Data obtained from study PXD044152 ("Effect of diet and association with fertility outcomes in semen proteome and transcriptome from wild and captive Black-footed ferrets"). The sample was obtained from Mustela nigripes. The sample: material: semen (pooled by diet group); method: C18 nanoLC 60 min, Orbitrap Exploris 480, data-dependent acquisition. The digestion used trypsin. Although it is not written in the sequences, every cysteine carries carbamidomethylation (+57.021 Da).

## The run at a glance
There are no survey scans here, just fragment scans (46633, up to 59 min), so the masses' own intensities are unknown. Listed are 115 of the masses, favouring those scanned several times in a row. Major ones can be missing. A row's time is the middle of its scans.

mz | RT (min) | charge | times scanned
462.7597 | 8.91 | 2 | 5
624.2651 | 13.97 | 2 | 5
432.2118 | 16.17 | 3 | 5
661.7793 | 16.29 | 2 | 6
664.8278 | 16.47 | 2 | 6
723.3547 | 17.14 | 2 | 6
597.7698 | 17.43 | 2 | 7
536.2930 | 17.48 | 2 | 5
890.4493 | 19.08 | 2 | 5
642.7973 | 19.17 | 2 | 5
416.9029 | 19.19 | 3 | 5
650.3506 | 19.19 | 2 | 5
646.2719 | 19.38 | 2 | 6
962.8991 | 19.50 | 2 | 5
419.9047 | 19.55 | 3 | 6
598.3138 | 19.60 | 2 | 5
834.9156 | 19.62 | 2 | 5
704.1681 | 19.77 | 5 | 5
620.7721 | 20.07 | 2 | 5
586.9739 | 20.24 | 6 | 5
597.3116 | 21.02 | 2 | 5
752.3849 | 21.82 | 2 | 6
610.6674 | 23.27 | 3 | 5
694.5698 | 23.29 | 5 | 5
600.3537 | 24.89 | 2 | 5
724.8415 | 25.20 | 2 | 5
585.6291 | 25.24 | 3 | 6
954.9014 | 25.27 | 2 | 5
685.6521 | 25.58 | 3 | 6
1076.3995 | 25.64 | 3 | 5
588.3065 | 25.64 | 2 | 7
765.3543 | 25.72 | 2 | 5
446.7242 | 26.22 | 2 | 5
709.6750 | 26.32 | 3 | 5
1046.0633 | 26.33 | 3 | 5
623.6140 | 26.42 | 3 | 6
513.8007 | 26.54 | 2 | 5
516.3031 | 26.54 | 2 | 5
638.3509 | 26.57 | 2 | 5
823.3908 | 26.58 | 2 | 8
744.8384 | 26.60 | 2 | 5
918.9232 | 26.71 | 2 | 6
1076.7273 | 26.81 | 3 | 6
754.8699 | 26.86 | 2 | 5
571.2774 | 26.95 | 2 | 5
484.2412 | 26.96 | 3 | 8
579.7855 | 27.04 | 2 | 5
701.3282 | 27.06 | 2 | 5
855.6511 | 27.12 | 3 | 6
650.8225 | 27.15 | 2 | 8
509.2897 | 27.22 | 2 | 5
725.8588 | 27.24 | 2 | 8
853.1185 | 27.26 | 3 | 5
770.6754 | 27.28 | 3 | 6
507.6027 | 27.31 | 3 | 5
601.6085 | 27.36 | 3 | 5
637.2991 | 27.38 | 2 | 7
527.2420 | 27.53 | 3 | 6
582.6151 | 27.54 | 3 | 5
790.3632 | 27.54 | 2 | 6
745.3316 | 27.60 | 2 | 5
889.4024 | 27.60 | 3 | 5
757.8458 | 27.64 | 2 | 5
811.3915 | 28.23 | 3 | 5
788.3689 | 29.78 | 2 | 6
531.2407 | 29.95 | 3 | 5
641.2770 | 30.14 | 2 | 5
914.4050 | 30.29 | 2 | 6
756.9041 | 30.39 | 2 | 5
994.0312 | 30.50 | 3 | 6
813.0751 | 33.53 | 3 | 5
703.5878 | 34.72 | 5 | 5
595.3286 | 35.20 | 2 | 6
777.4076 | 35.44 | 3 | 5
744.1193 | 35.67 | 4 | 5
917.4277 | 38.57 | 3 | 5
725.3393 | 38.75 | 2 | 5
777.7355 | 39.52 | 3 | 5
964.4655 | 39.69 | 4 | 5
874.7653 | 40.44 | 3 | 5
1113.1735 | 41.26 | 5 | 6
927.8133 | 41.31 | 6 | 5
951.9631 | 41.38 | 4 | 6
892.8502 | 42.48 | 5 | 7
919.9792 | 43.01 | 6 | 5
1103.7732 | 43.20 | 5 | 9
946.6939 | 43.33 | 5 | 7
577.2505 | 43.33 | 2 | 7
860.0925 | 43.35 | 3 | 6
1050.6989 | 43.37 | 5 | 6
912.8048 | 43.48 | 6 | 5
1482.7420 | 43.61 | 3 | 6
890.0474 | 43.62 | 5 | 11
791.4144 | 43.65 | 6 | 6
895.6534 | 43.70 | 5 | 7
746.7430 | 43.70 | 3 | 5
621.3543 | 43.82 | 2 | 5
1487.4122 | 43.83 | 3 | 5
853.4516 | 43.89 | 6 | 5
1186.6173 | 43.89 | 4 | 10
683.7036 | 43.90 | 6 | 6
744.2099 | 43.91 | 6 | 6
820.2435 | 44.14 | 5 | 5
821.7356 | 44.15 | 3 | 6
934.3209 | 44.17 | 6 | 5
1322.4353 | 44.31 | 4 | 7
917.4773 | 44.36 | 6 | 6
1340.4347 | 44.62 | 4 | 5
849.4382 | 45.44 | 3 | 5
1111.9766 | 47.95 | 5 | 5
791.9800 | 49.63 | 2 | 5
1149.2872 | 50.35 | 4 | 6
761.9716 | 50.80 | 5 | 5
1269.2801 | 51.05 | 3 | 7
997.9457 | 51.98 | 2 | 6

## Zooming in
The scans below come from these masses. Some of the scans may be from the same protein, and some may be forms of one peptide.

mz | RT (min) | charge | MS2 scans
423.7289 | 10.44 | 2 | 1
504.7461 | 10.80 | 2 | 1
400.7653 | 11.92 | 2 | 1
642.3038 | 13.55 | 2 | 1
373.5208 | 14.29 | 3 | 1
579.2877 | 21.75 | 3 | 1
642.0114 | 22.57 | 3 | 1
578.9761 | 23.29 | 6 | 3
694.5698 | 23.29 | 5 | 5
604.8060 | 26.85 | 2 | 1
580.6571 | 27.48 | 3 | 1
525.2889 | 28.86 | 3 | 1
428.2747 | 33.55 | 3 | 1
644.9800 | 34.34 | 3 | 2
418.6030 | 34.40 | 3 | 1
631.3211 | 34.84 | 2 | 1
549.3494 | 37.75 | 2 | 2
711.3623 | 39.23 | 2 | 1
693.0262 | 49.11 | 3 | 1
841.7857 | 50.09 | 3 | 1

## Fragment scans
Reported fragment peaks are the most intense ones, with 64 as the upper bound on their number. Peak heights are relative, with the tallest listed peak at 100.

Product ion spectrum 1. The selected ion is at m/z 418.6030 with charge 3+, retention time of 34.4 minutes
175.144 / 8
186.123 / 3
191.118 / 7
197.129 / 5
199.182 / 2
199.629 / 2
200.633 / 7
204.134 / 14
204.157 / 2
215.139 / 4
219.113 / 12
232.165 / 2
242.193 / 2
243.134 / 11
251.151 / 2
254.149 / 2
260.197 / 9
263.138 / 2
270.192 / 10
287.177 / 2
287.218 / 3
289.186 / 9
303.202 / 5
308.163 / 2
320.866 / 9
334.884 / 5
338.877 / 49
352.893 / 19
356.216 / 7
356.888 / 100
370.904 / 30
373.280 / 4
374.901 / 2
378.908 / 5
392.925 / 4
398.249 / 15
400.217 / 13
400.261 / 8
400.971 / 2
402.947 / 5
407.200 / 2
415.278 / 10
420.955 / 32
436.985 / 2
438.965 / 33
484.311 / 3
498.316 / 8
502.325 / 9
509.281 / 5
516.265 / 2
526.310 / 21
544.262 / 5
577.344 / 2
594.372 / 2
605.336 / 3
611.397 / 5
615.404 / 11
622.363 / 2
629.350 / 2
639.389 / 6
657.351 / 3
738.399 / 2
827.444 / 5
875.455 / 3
Possible identities:
#1 RLQQLIEILK [0.99]
Fragment ions:
b3-NH3++ 191.118
b3++ 199.629
a2 242.193
y2 260.197
b2 270.192
y3 373.280
b3 398.249
y4-H2O 484.311
a4 498.316
y4 502.325
b4-NH3 509.281
b4 526.310
a5 611.397
y5 615.404
b5-NH3 622.363
b5 639.389

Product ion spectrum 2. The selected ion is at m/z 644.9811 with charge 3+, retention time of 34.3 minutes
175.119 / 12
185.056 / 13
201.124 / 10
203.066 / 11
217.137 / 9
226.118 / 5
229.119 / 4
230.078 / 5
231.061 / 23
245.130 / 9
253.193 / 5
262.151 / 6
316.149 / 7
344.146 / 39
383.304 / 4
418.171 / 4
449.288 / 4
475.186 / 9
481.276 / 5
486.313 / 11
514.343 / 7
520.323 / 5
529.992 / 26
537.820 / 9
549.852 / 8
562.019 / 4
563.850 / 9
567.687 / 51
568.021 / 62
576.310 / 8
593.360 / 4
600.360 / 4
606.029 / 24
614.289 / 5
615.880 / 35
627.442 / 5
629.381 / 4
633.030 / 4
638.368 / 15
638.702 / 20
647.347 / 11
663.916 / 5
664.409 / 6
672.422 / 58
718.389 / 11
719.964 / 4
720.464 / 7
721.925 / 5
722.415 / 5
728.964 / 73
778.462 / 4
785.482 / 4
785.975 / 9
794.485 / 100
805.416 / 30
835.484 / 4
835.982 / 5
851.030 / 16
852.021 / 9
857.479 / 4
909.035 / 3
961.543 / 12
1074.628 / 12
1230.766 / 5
Possible identities:
#1 HVVIACEGDPQLPVHFD [0.60]
Fragment ions:
y3 418.171
b4 449.288
b5 520.323
y5 614.289

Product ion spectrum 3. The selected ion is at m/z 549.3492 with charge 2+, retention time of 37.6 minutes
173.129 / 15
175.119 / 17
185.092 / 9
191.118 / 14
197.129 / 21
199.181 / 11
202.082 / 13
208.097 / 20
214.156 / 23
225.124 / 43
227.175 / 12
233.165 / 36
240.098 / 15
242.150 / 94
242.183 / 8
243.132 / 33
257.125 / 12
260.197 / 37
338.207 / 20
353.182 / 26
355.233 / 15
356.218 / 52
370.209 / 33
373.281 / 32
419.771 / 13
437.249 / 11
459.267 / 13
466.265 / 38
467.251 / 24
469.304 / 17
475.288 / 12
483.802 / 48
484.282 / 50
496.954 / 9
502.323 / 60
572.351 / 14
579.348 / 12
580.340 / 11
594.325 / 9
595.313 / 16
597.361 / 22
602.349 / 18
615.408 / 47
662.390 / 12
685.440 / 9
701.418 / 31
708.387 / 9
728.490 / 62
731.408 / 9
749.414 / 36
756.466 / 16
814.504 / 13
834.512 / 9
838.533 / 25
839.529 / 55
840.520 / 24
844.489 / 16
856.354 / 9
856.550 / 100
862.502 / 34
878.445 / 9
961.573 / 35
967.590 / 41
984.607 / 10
Relative to scan 1, the neutral mass is about 156.10 Da lighter. The peaks in common include that scan's y2, y3, y4 and y5. Moved by the same mass: scan 1's b3 to 242.150 (b2 here), b4 to 370.209 (b3 here).
Possible identities:
#1 LQQLIEILK [0.99]
Fragment ions:
internal LI-CO 199.181
a2 214.156
b2-NH3 225.124
internal LI 227.175
b2 242.150
internal IE 243.132
internal QQ 257.125
y2 260.197
internal LIE-H2O 338.207
b3-NH3 353.182
internal QLI 355.233
internal LIE 356.218
b3 370.209
y3 373.281
y7-H2O++ 419.771
b4-NH3 466.265
internal LIEI 469.304
y8-H2O++ 483.802
y4 502.323
b5-NH3 579.348
y5 615.408
b6-NH3 708.387
y6 728.490
y7-H2O 838.533
y7-NH3 839.529
y7 856.550
y8-NH3 967.590
y8 984.607

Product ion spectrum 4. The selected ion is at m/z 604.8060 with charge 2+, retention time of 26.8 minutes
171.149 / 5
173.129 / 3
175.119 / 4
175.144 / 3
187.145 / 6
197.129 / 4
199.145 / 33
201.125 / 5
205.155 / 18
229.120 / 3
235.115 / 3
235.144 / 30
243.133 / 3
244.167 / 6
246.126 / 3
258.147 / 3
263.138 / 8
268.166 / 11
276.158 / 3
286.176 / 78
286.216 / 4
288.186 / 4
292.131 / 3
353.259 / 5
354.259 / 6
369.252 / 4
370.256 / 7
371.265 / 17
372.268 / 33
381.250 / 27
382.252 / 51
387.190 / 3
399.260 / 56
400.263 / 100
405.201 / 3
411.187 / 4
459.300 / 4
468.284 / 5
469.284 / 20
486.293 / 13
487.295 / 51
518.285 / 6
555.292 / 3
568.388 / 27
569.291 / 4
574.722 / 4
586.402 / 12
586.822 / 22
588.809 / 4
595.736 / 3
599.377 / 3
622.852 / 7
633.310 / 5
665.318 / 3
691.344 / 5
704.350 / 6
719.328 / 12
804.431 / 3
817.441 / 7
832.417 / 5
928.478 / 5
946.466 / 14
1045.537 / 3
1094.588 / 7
Possible identities:
#1 YVELADLEEK [0.90]
Fragment ions:
a2 235.144
y2-H2O 258.147
b2 263.138
y2 276.158
y3-H2O 387.190
y3 405.201
y4 518.285
y5 633.310
b6 691.344
y6 704.350
b7 804.431
y7 817.441
y8-H2O 928.478
y8 946.466
y9 1045.537

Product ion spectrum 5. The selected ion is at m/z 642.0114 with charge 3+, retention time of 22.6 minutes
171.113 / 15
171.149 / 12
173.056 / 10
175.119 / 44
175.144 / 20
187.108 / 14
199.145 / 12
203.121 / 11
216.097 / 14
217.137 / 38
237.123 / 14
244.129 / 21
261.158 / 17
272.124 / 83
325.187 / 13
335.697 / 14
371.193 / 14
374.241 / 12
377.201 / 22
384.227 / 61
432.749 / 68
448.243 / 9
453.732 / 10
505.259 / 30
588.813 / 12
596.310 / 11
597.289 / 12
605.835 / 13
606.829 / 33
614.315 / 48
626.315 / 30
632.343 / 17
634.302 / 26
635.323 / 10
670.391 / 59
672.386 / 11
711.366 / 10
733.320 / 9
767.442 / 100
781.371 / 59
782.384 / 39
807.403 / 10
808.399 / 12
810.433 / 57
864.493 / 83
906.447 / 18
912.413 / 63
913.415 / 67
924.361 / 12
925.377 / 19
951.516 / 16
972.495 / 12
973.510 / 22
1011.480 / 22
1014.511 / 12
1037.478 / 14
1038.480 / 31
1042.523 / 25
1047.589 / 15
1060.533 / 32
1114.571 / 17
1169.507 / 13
Possible identities:
#1 KLEEGGPVYSPPPEVAVR [0.90]
Fragment ions:
internal VA 171.113
y1 175.119
y6++ 335.697
y7++ 384.227
y8++ 432.749
b6-H2O 596.310
b6-NH3 597.289
b6 614.315
y6 670.391
b7 711.366
y7 767.442
b8 810.433
y8 864.493
y9 951.516
b9 973.510
b10-H2O 1042.523
b10 1060.533

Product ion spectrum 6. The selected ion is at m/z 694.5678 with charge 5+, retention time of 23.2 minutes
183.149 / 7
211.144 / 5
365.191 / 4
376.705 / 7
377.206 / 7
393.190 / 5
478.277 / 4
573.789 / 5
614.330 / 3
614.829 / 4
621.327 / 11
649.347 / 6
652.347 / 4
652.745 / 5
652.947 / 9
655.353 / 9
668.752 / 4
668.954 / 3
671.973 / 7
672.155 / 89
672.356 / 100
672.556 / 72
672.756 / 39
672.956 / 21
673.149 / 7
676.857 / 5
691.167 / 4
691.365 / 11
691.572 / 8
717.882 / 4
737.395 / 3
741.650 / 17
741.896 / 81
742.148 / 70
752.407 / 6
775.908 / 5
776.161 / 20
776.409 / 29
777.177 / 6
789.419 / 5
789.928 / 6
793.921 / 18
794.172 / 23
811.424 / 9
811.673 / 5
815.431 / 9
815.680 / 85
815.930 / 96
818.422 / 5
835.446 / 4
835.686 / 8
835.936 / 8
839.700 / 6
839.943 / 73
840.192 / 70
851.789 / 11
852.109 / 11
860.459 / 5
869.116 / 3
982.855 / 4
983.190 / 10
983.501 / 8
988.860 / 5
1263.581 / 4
Possible identities:
#1 LPSAHPSARPPWYFQRPPRPPPPSPPASQPR [0.60]
Fragment ions:
a2 183.149
b2 211.144
y7++ 376.705
y12++ 614.330
y12++ isotope 614.829
b12++ 649.347
y6 655.353
precursor-NH3^5 691.167
precursor-NH3^5 isotope 691.365
precursor-NH3^5 2nd isotope 691.572
y7 752.407

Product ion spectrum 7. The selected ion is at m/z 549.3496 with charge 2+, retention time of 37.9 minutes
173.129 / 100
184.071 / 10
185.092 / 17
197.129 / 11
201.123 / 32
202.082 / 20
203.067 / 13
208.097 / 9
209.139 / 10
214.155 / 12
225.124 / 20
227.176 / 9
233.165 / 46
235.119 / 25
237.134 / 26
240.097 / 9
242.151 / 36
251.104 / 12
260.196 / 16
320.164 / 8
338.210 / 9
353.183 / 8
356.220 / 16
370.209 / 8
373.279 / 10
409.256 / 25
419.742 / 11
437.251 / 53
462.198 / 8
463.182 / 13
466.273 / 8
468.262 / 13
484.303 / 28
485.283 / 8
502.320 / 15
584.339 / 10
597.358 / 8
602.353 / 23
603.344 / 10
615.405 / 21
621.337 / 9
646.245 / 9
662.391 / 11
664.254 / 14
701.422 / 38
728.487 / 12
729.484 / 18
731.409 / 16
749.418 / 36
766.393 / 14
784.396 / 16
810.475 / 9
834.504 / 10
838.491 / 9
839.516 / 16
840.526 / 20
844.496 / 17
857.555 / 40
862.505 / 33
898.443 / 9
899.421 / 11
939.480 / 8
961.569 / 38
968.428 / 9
Same precursor as scan 3 and at about the same time. Recurring here: scan 3's b2, b3, y2, y3, y4, y5 and y6.
Possible identities:
#1 LQQLIEILK [0.99]
Fragment ions:
a2 214.155
b2-NH3 225.124
b2 242.151
y2 260.196
b3-NH3 353.183
b3 370.209
y3 373.279
y4 502.320
y5 615.405
y6 728.487
b7 838.491
y7-NH3 839.516

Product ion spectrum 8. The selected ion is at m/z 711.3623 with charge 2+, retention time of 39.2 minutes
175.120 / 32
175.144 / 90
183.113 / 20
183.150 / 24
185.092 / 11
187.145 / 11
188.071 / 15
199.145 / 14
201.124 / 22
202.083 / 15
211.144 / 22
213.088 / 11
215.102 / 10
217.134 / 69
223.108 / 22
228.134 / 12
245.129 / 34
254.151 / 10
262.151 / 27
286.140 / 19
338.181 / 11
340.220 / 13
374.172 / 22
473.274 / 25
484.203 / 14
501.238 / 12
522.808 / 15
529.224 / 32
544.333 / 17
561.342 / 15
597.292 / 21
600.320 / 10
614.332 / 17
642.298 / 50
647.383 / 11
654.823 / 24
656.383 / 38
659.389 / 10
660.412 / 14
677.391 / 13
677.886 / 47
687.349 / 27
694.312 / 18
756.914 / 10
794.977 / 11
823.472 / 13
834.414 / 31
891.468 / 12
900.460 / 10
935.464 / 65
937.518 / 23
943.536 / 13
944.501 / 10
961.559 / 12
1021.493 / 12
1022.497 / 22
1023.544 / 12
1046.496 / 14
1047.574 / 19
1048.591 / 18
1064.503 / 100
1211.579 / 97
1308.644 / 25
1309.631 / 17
Possible identities:
#1 IPFETFSYVYR [0.90]
Fragment ions:
y1 175.120
a2 183.150
b2 211.144
y2 338.181
internal PFE 374.172
y9-H2O++ 597.292
y4 600.320
y10++ 654.823
y5 687.349
y6 834.414
y7 935.464
y8-H2O 1046.496
y8 1064.503
y9 1211.579
y10 1308.644

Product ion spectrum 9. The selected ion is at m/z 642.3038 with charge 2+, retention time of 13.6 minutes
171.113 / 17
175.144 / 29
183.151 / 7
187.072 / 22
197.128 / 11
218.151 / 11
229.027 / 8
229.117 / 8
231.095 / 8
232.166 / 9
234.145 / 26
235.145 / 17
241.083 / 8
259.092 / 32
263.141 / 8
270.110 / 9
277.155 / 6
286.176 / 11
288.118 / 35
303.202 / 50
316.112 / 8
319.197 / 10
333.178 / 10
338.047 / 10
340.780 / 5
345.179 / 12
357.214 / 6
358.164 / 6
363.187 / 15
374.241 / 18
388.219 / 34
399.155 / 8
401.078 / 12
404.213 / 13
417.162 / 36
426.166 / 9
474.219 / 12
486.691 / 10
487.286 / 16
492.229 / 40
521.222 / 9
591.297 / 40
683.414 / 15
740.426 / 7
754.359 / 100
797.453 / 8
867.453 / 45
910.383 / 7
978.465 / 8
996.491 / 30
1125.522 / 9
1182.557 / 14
Possible identities:
#1 TGEEIYVEESK [0.99]
Fragment ions:
internal GE 187.072
internal VE 229.117
y2 234.145
internal YV-CO 235.145
internal EE-H2O 241.083
internal EE 259.092
internal YV 263.141
b3-H2O 270.110
internal IY 277.155
b3 288.118
internal GEE 316.112
y3-H2O 345.179
y3 363.187
b4-H2O 399.155
b4 417.162
y4-H2O 474.219
y4 492.229
internal YVEE 521.222
y5 591.297
y6 754.359
y7 867.453
y8-H2O 978.465
y8 996.491
y9 1125.522
y10 1182.557

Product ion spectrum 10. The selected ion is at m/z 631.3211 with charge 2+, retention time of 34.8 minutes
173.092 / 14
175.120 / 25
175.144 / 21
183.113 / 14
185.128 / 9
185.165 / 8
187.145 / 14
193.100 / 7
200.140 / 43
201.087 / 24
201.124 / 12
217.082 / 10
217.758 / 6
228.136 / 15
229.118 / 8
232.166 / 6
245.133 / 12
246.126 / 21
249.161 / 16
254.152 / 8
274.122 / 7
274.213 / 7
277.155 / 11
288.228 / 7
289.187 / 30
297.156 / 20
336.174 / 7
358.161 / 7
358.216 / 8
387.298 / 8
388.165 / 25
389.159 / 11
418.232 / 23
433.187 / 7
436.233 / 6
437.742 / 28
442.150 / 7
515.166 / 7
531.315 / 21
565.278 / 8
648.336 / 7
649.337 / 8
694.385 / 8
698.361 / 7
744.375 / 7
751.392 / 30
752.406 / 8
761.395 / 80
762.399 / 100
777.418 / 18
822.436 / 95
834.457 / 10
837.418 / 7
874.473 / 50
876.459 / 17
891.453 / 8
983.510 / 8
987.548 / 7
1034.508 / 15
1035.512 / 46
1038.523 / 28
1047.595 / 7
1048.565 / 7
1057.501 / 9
Possible identities:
#1 NLCLPVENFR [0.99]
Fragment ions:
y1 175.120
a2 200.140
b2 228.136
b3 388.165
y3 436.233
y7++ 437.742
y4 565.278
y6-NH3 744.375
y6 761.395
y7 874.473
y8 1034.508

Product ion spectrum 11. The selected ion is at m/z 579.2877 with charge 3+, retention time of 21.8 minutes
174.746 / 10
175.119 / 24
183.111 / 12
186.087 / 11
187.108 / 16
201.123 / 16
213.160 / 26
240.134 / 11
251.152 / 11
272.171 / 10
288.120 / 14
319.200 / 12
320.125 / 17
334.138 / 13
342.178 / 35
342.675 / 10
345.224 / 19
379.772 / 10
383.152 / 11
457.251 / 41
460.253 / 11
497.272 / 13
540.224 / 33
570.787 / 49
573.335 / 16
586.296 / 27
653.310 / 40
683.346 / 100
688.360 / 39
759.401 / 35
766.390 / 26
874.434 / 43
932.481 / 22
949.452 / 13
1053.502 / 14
Possible identities:
#1 HLCEILTADPEGGPAR [0.99]
Fragment ions:
y1 175.119
b2 251.152
internal TAD 288.120
y7++ 342.178
y5 457.251
b4 540.224
y6 586.296
b5 653.310
y7 683.346
b6 766.390
b9 1053.502

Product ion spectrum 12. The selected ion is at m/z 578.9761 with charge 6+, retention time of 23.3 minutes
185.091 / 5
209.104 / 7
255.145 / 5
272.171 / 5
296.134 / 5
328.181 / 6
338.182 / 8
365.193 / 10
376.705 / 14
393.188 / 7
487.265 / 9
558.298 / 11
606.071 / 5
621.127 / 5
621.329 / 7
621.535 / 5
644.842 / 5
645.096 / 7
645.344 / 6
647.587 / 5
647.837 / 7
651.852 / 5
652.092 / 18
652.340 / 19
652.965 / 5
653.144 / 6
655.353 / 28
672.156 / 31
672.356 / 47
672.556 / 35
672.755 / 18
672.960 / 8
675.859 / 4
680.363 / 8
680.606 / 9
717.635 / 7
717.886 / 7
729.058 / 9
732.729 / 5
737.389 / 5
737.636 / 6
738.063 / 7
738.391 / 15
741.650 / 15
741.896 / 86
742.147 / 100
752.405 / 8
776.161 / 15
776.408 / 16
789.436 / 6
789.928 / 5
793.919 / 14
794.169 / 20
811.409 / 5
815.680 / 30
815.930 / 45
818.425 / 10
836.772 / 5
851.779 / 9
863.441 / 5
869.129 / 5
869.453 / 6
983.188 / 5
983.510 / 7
Possible identities:
#1 LPSAHPSARPPWYFQRPPRPPPPSPPASQPR [0.60]
Fragment ions:
y2-NH3 255.145
y2 272.171
y6++ 328.181
y7++ 376.705
y4 487.265
y5 558.298
y6 655.353
b7-H2O 672.356
y7 752.405
y15++ 789.436

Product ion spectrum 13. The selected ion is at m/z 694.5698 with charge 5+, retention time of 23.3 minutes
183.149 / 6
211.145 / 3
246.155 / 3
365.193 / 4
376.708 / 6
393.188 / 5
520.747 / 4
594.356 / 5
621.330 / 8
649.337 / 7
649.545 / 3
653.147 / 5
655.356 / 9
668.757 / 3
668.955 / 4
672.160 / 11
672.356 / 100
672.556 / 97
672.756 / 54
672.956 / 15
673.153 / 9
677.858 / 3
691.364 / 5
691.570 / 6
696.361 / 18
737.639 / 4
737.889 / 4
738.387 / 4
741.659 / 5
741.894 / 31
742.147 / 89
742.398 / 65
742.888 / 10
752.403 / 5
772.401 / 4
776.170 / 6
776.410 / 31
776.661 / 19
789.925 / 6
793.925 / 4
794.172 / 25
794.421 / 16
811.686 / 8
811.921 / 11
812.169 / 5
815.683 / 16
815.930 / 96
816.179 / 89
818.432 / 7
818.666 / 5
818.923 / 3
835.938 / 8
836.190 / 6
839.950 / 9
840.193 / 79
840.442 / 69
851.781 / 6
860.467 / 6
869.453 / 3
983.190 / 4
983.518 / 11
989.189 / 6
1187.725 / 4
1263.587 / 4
Possible identities: unassigned

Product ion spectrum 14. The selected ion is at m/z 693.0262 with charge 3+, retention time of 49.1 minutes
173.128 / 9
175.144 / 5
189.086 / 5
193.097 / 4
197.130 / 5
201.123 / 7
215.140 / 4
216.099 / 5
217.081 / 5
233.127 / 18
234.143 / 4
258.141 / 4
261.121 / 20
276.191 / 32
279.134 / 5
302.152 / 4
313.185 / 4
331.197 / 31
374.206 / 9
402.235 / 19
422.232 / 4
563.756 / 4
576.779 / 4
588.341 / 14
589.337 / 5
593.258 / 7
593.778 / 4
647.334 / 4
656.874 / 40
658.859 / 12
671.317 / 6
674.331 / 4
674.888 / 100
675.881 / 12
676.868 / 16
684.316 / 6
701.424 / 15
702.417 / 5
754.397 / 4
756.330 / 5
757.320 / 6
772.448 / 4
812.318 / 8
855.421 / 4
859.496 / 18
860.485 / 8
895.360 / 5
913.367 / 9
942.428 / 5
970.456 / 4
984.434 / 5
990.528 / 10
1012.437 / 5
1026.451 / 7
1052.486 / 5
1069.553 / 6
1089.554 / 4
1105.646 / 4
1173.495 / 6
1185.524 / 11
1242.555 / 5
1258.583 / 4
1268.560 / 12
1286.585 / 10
Possible identities:
#1 DTWNSGIITVMSALSVAPSK [0.90]
Fragment ions:
a2 189.086
b2 217.081
y2 234.143
y3-H2O 313.185
y3 331.197
y4 402.235
y6 588.341
y7 701.424
b7-H2O 756.330
b7-NH3 757.320
y8 772.448
y9 859.496
b9-H2O 970.456
y10 990.528

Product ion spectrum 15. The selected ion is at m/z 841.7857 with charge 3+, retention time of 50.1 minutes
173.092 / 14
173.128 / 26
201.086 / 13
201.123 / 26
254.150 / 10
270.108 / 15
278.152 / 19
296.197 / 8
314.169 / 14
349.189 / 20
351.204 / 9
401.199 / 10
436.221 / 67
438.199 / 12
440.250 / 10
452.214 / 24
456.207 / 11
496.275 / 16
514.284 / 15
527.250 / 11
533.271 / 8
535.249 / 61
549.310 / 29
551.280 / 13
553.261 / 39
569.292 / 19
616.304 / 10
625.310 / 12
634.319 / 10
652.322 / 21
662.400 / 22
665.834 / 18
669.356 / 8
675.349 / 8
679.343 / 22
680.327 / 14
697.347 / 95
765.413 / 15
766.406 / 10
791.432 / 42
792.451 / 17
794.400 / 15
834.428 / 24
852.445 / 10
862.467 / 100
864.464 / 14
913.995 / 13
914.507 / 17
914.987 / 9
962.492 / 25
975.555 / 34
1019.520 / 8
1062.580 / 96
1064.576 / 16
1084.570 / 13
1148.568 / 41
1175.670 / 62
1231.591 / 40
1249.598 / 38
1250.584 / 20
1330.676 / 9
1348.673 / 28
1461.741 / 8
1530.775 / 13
Possible identities:
#1 LGPTAEQPPAGETVISIAELISAMK [0.99]
Fragment ions:
internal TA 173.092
internal TV-CO 173.128
internal AE 201.086
internal TV 201.123
y2 278.152
internal IAE 314.169
y3 349.189
b4-H2O 351.204
internal SIAE 401.199
y4 436.221
b5 440.250
internal EQPP 452.214
internal PAGET 456.207
y5 549.310
b6-H2O 551.280
internal PPAGET 553.261
b6 569.292
y6 662.400
a7 669.356
b7-H2O 679.343
b7-NH3 680.327
b7 697.347
a8 766.406
y7 791.432
b8 794.400
y8 862.467
y18++ 913.995
b10 962.492
y9 975.555
b11 1019.520
y10 1062.580
b12 1148.568
y11 1175.670
b13-H2O 1231.591
b13 1249.598
b14-H2O 1330.676
b14 1348.673
b15 1461.741
b16-H2O 1530.775

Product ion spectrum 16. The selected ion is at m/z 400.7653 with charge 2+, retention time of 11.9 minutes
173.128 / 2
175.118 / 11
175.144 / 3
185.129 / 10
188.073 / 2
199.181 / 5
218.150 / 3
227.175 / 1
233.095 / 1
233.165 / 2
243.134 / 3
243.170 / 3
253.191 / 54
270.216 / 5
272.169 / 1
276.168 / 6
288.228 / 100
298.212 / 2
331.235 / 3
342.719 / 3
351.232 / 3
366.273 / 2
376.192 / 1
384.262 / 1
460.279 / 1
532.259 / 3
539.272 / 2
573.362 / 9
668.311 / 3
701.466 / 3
Possible identities:
#1 VKLELAK [0.90]
Fragment ions:
y2 218.150
y3 331.235
y6-NH3++ 342.719
y6++ 351.232
y4 460.279
y5 573.362

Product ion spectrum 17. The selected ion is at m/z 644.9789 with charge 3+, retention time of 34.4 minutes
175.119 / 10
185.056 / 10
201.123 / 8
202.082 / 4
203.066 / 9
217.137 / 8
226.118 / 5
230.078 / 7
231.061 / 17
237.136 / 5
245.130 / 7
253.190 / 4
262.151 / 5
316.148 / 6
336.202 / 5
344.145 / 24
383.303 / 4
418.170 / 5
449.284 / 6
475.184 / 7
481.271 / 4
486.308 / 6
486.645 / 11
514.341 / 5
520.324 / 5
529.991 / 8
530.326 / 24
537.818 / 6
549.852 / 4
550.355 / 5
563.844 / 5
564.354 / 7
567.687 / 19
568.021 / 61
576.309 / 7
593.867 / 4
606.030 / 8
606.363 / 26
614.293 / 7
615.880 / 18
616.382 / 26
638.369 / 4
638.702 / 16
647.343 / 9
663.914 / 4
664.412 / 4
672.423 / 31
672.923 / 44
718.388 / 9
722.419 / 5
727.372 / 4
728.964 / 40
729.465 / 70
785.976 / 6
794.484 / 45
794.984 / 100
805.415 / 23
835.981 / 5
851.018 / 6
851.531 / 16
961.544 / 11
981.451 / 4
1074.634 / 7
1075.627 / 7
Possible identities:
#1 HVVIACEGDPQLPVHFD [0.90]
Fragment ions:
b2 237.136
b3 336.202
y3 418.170
b4 449.284
b5 520.324
y5 614.293
y6 727.372
b9 981.451

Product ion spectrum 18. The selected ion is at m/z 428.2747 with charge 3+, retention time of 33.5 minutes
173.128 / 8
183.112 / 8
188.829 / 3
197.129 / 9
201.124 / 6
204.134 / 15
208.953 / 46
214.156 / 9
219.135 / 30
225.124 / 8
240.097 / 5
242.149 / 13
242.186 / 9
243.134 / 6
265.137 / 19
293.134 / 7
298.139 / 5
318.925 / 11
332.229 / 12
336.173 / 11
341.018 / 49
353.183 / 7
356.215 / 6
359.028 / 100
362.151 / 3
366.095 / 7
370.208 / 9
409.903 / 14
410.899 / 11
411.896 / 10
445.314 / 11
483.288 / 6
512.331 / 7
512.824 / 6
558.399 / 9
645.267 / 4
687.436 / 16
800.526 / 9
Against scan 7, the neutral mass is about 185.12 Da heavier. Shared peaks include that scan's b2 and b3. Moved by the same mass: scan 7's y2 to 445.314 (y4 here), y3 to 558.399 (y5 here), y4 to 687.436 (y6 here), y5 to 800.526 (y7 here).
Possible identities:
#1 LQQLIEILKGK [0.99]
Fragment ions:
y2 204.134
a2 214.156
b2-NH3 225.124
b2 242.149
y3 332.229
b3-NH3 353.183
b3 370.208
y4 445.314
b4 483.288
y9-H2O++ 512.331
y9-NH3++ 512.824
y5 558.399
y6 687.436
y7 800.526

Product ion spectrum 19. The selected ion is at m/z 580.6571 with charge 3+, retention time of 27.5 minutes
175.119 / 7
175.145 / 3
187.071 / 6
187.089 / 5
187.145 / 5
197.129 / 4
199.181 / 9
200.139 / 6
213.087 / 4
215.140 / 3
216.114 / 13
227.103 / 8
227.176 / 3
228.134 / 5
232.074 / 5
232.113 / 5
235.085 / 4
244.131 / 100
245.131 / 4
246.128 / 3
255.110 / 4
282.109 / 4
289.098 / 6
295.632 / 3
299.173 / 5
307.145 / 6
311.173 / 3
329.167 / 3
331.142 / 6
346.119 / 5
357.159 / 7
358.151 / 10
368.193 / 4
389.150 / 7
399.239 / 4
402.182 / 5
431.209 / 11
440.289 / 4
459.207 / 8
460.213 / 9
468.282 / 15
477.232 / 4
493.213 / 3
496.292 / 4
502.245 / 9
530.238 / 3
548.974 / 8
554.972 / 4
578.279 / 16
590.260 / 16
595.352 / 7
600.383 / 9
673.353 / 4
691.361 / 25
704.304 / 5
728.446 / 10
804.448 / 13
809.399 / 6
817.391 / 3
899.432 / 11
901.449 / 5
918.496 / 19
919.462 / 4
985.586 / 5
Possible identities:
#1 RIEPVCSGLQAQILR [0.90]
Fragment ions:
y1 175.119
b3 399.239
b4 496.292
b5 595.352
y5 600.383
y6 728.446
b8 899.432
y9 985.586

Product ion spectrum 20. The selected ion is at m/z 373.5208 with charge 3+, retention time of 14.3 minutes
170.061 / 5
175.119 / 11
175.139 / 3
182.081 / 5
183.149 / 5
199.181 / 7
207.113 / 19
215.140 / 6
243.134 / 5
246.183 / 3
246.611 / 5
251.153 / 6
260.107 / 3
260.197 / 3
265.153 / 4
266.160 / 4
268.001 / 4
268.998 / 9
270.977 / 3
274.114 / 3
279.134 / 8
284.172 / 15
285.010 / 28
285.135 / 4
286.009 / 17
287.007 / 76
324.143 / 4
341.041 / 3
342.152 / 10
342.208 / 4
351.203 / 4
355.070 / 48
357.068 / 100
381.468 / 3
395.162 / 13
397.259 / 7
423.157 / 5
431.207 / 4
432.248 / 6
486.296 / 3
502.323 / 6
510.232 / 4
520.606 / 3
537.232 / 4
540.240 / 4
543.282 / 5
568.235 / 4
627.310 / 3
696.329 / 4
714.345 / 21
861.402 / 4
Possible identities:
#1 LGSFSDDLHK [0.90]
Fragment ions:
y2-H2O 266.160
y2 284.172
y3 397.259
y7++ 431.207
y5 627.310
y6-H2O 696.329
y6 714.345
y7 861.402

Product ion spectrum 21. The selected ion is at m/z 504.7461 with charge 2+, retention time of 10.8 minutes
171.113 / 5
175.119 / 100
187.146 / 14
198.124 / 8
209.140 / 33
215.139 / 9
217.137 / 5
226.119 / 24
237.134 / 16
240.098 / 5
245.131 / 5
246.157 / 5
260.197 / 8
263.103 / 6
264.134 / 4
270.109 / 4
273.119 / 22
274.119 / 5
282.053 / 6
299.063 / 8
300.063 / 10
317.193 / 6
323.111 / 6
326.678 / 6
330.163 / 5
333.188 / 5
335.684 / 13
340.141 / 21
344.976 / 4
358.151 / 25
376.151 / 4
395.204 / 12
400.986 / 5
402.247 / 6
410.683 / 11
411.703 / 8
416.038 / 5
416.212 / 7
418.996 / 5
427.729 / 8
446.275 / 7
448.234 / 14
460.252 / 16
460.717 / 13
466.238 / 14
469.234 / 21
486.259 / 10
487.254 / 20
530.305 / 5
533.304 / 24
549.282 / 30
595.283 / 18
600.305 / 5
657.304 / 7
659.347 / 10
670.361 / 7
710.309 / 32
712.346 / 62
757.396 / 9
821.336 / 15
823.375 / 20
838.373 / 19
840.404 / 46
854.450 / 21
Possible identities:
#1 APQYTMAAR [0.90]
Fragment ions:
y1 175.119
y2 246.157
y3 317.193
y7-H2O++ 411.703
y4 448.234
y8-NH3++ 460.717
y8++ 469.234
y5 549.282
y6 712.346
y7-NH3 823.375
y7 840.404

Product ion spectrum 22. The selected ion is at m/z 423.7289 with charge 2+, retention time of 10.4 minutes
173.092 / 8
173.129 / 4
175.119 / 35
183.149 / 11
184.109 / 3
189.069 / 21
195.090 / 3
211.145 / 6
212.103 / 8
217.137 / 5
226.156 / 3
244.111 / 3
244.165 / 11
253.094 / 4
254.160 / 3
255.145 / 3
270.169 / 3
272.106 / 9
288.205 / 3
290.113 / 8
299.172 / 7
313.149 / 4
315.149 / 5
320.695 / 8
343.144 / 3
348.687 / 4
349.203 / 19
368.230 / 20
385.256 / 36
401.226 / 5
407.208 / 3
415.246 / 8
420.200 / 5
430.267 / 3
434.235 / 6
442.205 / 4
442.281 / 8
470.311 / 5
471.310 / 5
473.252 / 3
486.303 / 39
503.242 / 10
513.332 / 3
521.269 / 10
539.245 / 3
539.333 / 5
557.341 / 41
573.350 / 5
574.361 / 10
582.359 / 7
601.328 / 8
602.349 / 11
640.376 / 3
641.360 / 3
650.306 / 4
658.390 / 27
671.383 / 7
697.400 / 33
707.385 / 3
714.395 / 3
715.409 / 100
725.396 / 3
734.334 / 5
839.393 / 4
Possible identities:
#1 MGTATPIR [0.99]
Fragment ions:
internal TA 173.092
y1 175.119
internal PI-CO 183.149
b2 189.069
internal PI 211.145
y5-H2O++ 270.169
b3-H2O 272.106
y2 288.205
y6-H2O++ 320.695
b4-H2O 343.144
y7-H2O++ 349.203
y3-NH3 368.230
y3 385.256
y4 486.303
y5-H2O 539.333
y5 557.341
y6-H2O 640.376
y6-NH3 641.360
y6 658.390
y7-H2O 697.400
y7 715.409

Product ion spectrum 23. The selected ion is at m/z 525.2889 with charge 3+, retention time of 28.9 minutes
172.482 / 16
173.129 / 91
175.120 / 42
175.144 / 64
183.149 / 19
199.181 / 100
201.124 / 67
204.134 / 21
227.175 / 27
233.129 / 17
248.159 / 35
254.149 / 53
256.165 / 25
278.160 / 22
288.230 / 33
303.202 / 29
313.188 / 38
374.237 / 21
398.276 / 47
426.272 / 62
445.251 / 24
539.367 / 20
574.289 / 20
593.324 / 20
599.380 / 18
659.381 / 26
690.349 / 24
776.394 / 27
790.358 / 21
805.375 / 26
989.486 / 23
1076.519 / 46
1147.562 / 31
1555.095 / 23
Possible identities:
#1 LISLASALDENKDGK [0.90]
Fragment ions:
a2 199.181
y2 204.134
b2 227.175
y11++ 574.289
y6 690.349
y7 805.375
y9 989.486
y10 1076.519
y11 1147.562

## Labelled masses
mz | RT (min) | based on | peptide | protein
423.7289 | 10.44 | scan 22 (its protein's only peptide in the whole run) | MGTATPIR | LITAFD (rests on one peptide)
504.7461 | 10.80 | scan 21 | APQYTMAAR | CIMAP1A
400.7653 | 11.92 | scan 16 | VKLELAK | LETM1
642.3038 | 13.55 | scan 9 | TGEEIYVEESK | LETM1
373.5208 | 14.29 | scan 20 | LGSFSDDLHK | CIMAP1A
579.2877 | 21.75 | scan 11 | HLCEILTADPEGGPAR | ROPN1L
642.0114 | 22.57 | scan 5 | KLEEGGPVYSPPPEVAVR | LETM1
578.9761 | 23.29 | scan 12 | LPSAHPSARPPWYFQRPPRPPPPSPPASQPR (uncertain) | ACR, if the peptide is right
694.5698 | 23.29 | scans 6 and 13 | LPSAHPSARPPWYFQRPPRPPPPSPPASQPR (uncertain) | ACR, if the peptide is right
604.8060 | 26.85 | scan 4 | YVELADLEEK | ROPN1L
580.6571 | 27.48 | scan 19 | RIEPVCSGLQAQILR | CHCHD6
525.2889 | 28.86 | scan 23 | LISLASALDENKDGK | LETM1
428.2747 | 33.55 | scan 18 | LQQLIEILKGK | ACR
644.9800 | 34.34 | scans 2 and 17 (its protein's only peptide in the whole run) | HVVIACEGDPQLPVHFD | RNASE4 (rests on one peptide)
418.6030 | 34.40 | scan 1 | RLQQLIEILK | ACR
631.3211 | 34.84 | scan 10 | NLCLPVENFR | ROPN1L
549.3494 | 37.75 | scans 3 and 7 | LQQLIEILK | ACR
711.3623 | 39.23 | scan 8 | IPFETFSYVYR | ROPN1L
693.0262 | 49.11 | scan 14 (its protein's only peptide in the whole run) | DTWNSGIITVMSALSVAPSK | MICOS13 (rests on one peptide)
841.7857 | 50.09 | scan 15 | LGPTAEQPPAGETVISIAELISAMK | LETM1

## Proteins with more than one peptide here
- Scans 1, 3, 7 and 18: 3 peptides of Acrosin (ACR, M3XRX2, Mustela putorius). These scans cover residues 379-390 of its 413 residues. Scans 6 and 12 may belong here too.
- Scans 4, 8, 10 and 11: 4 peptides of Ropporin-1-like protein (ROPN1L, M3YIH5, Mustela putorius). These scans cover residues 91-100, 103-112 and 147-173 of its 218 residues.
- Scans 5, 9, 15, 16 and 23: 5 peptides of Mitochondrial proton/calcium exchanger protein (LETM1, A0A8U0RWH1, Mustela putorius). These scans cover residues 132-149, 255-261, 593-603, 635-659 and 669-683 of its 740 residues.
- Scans 20 and 21: 2 peptides of Outer dense fiber of sperm tails 3 (CIMAP1A, M3YA85, Mustela putorius). These scans cover residues 172-181 and 200-208 of its 257 residues.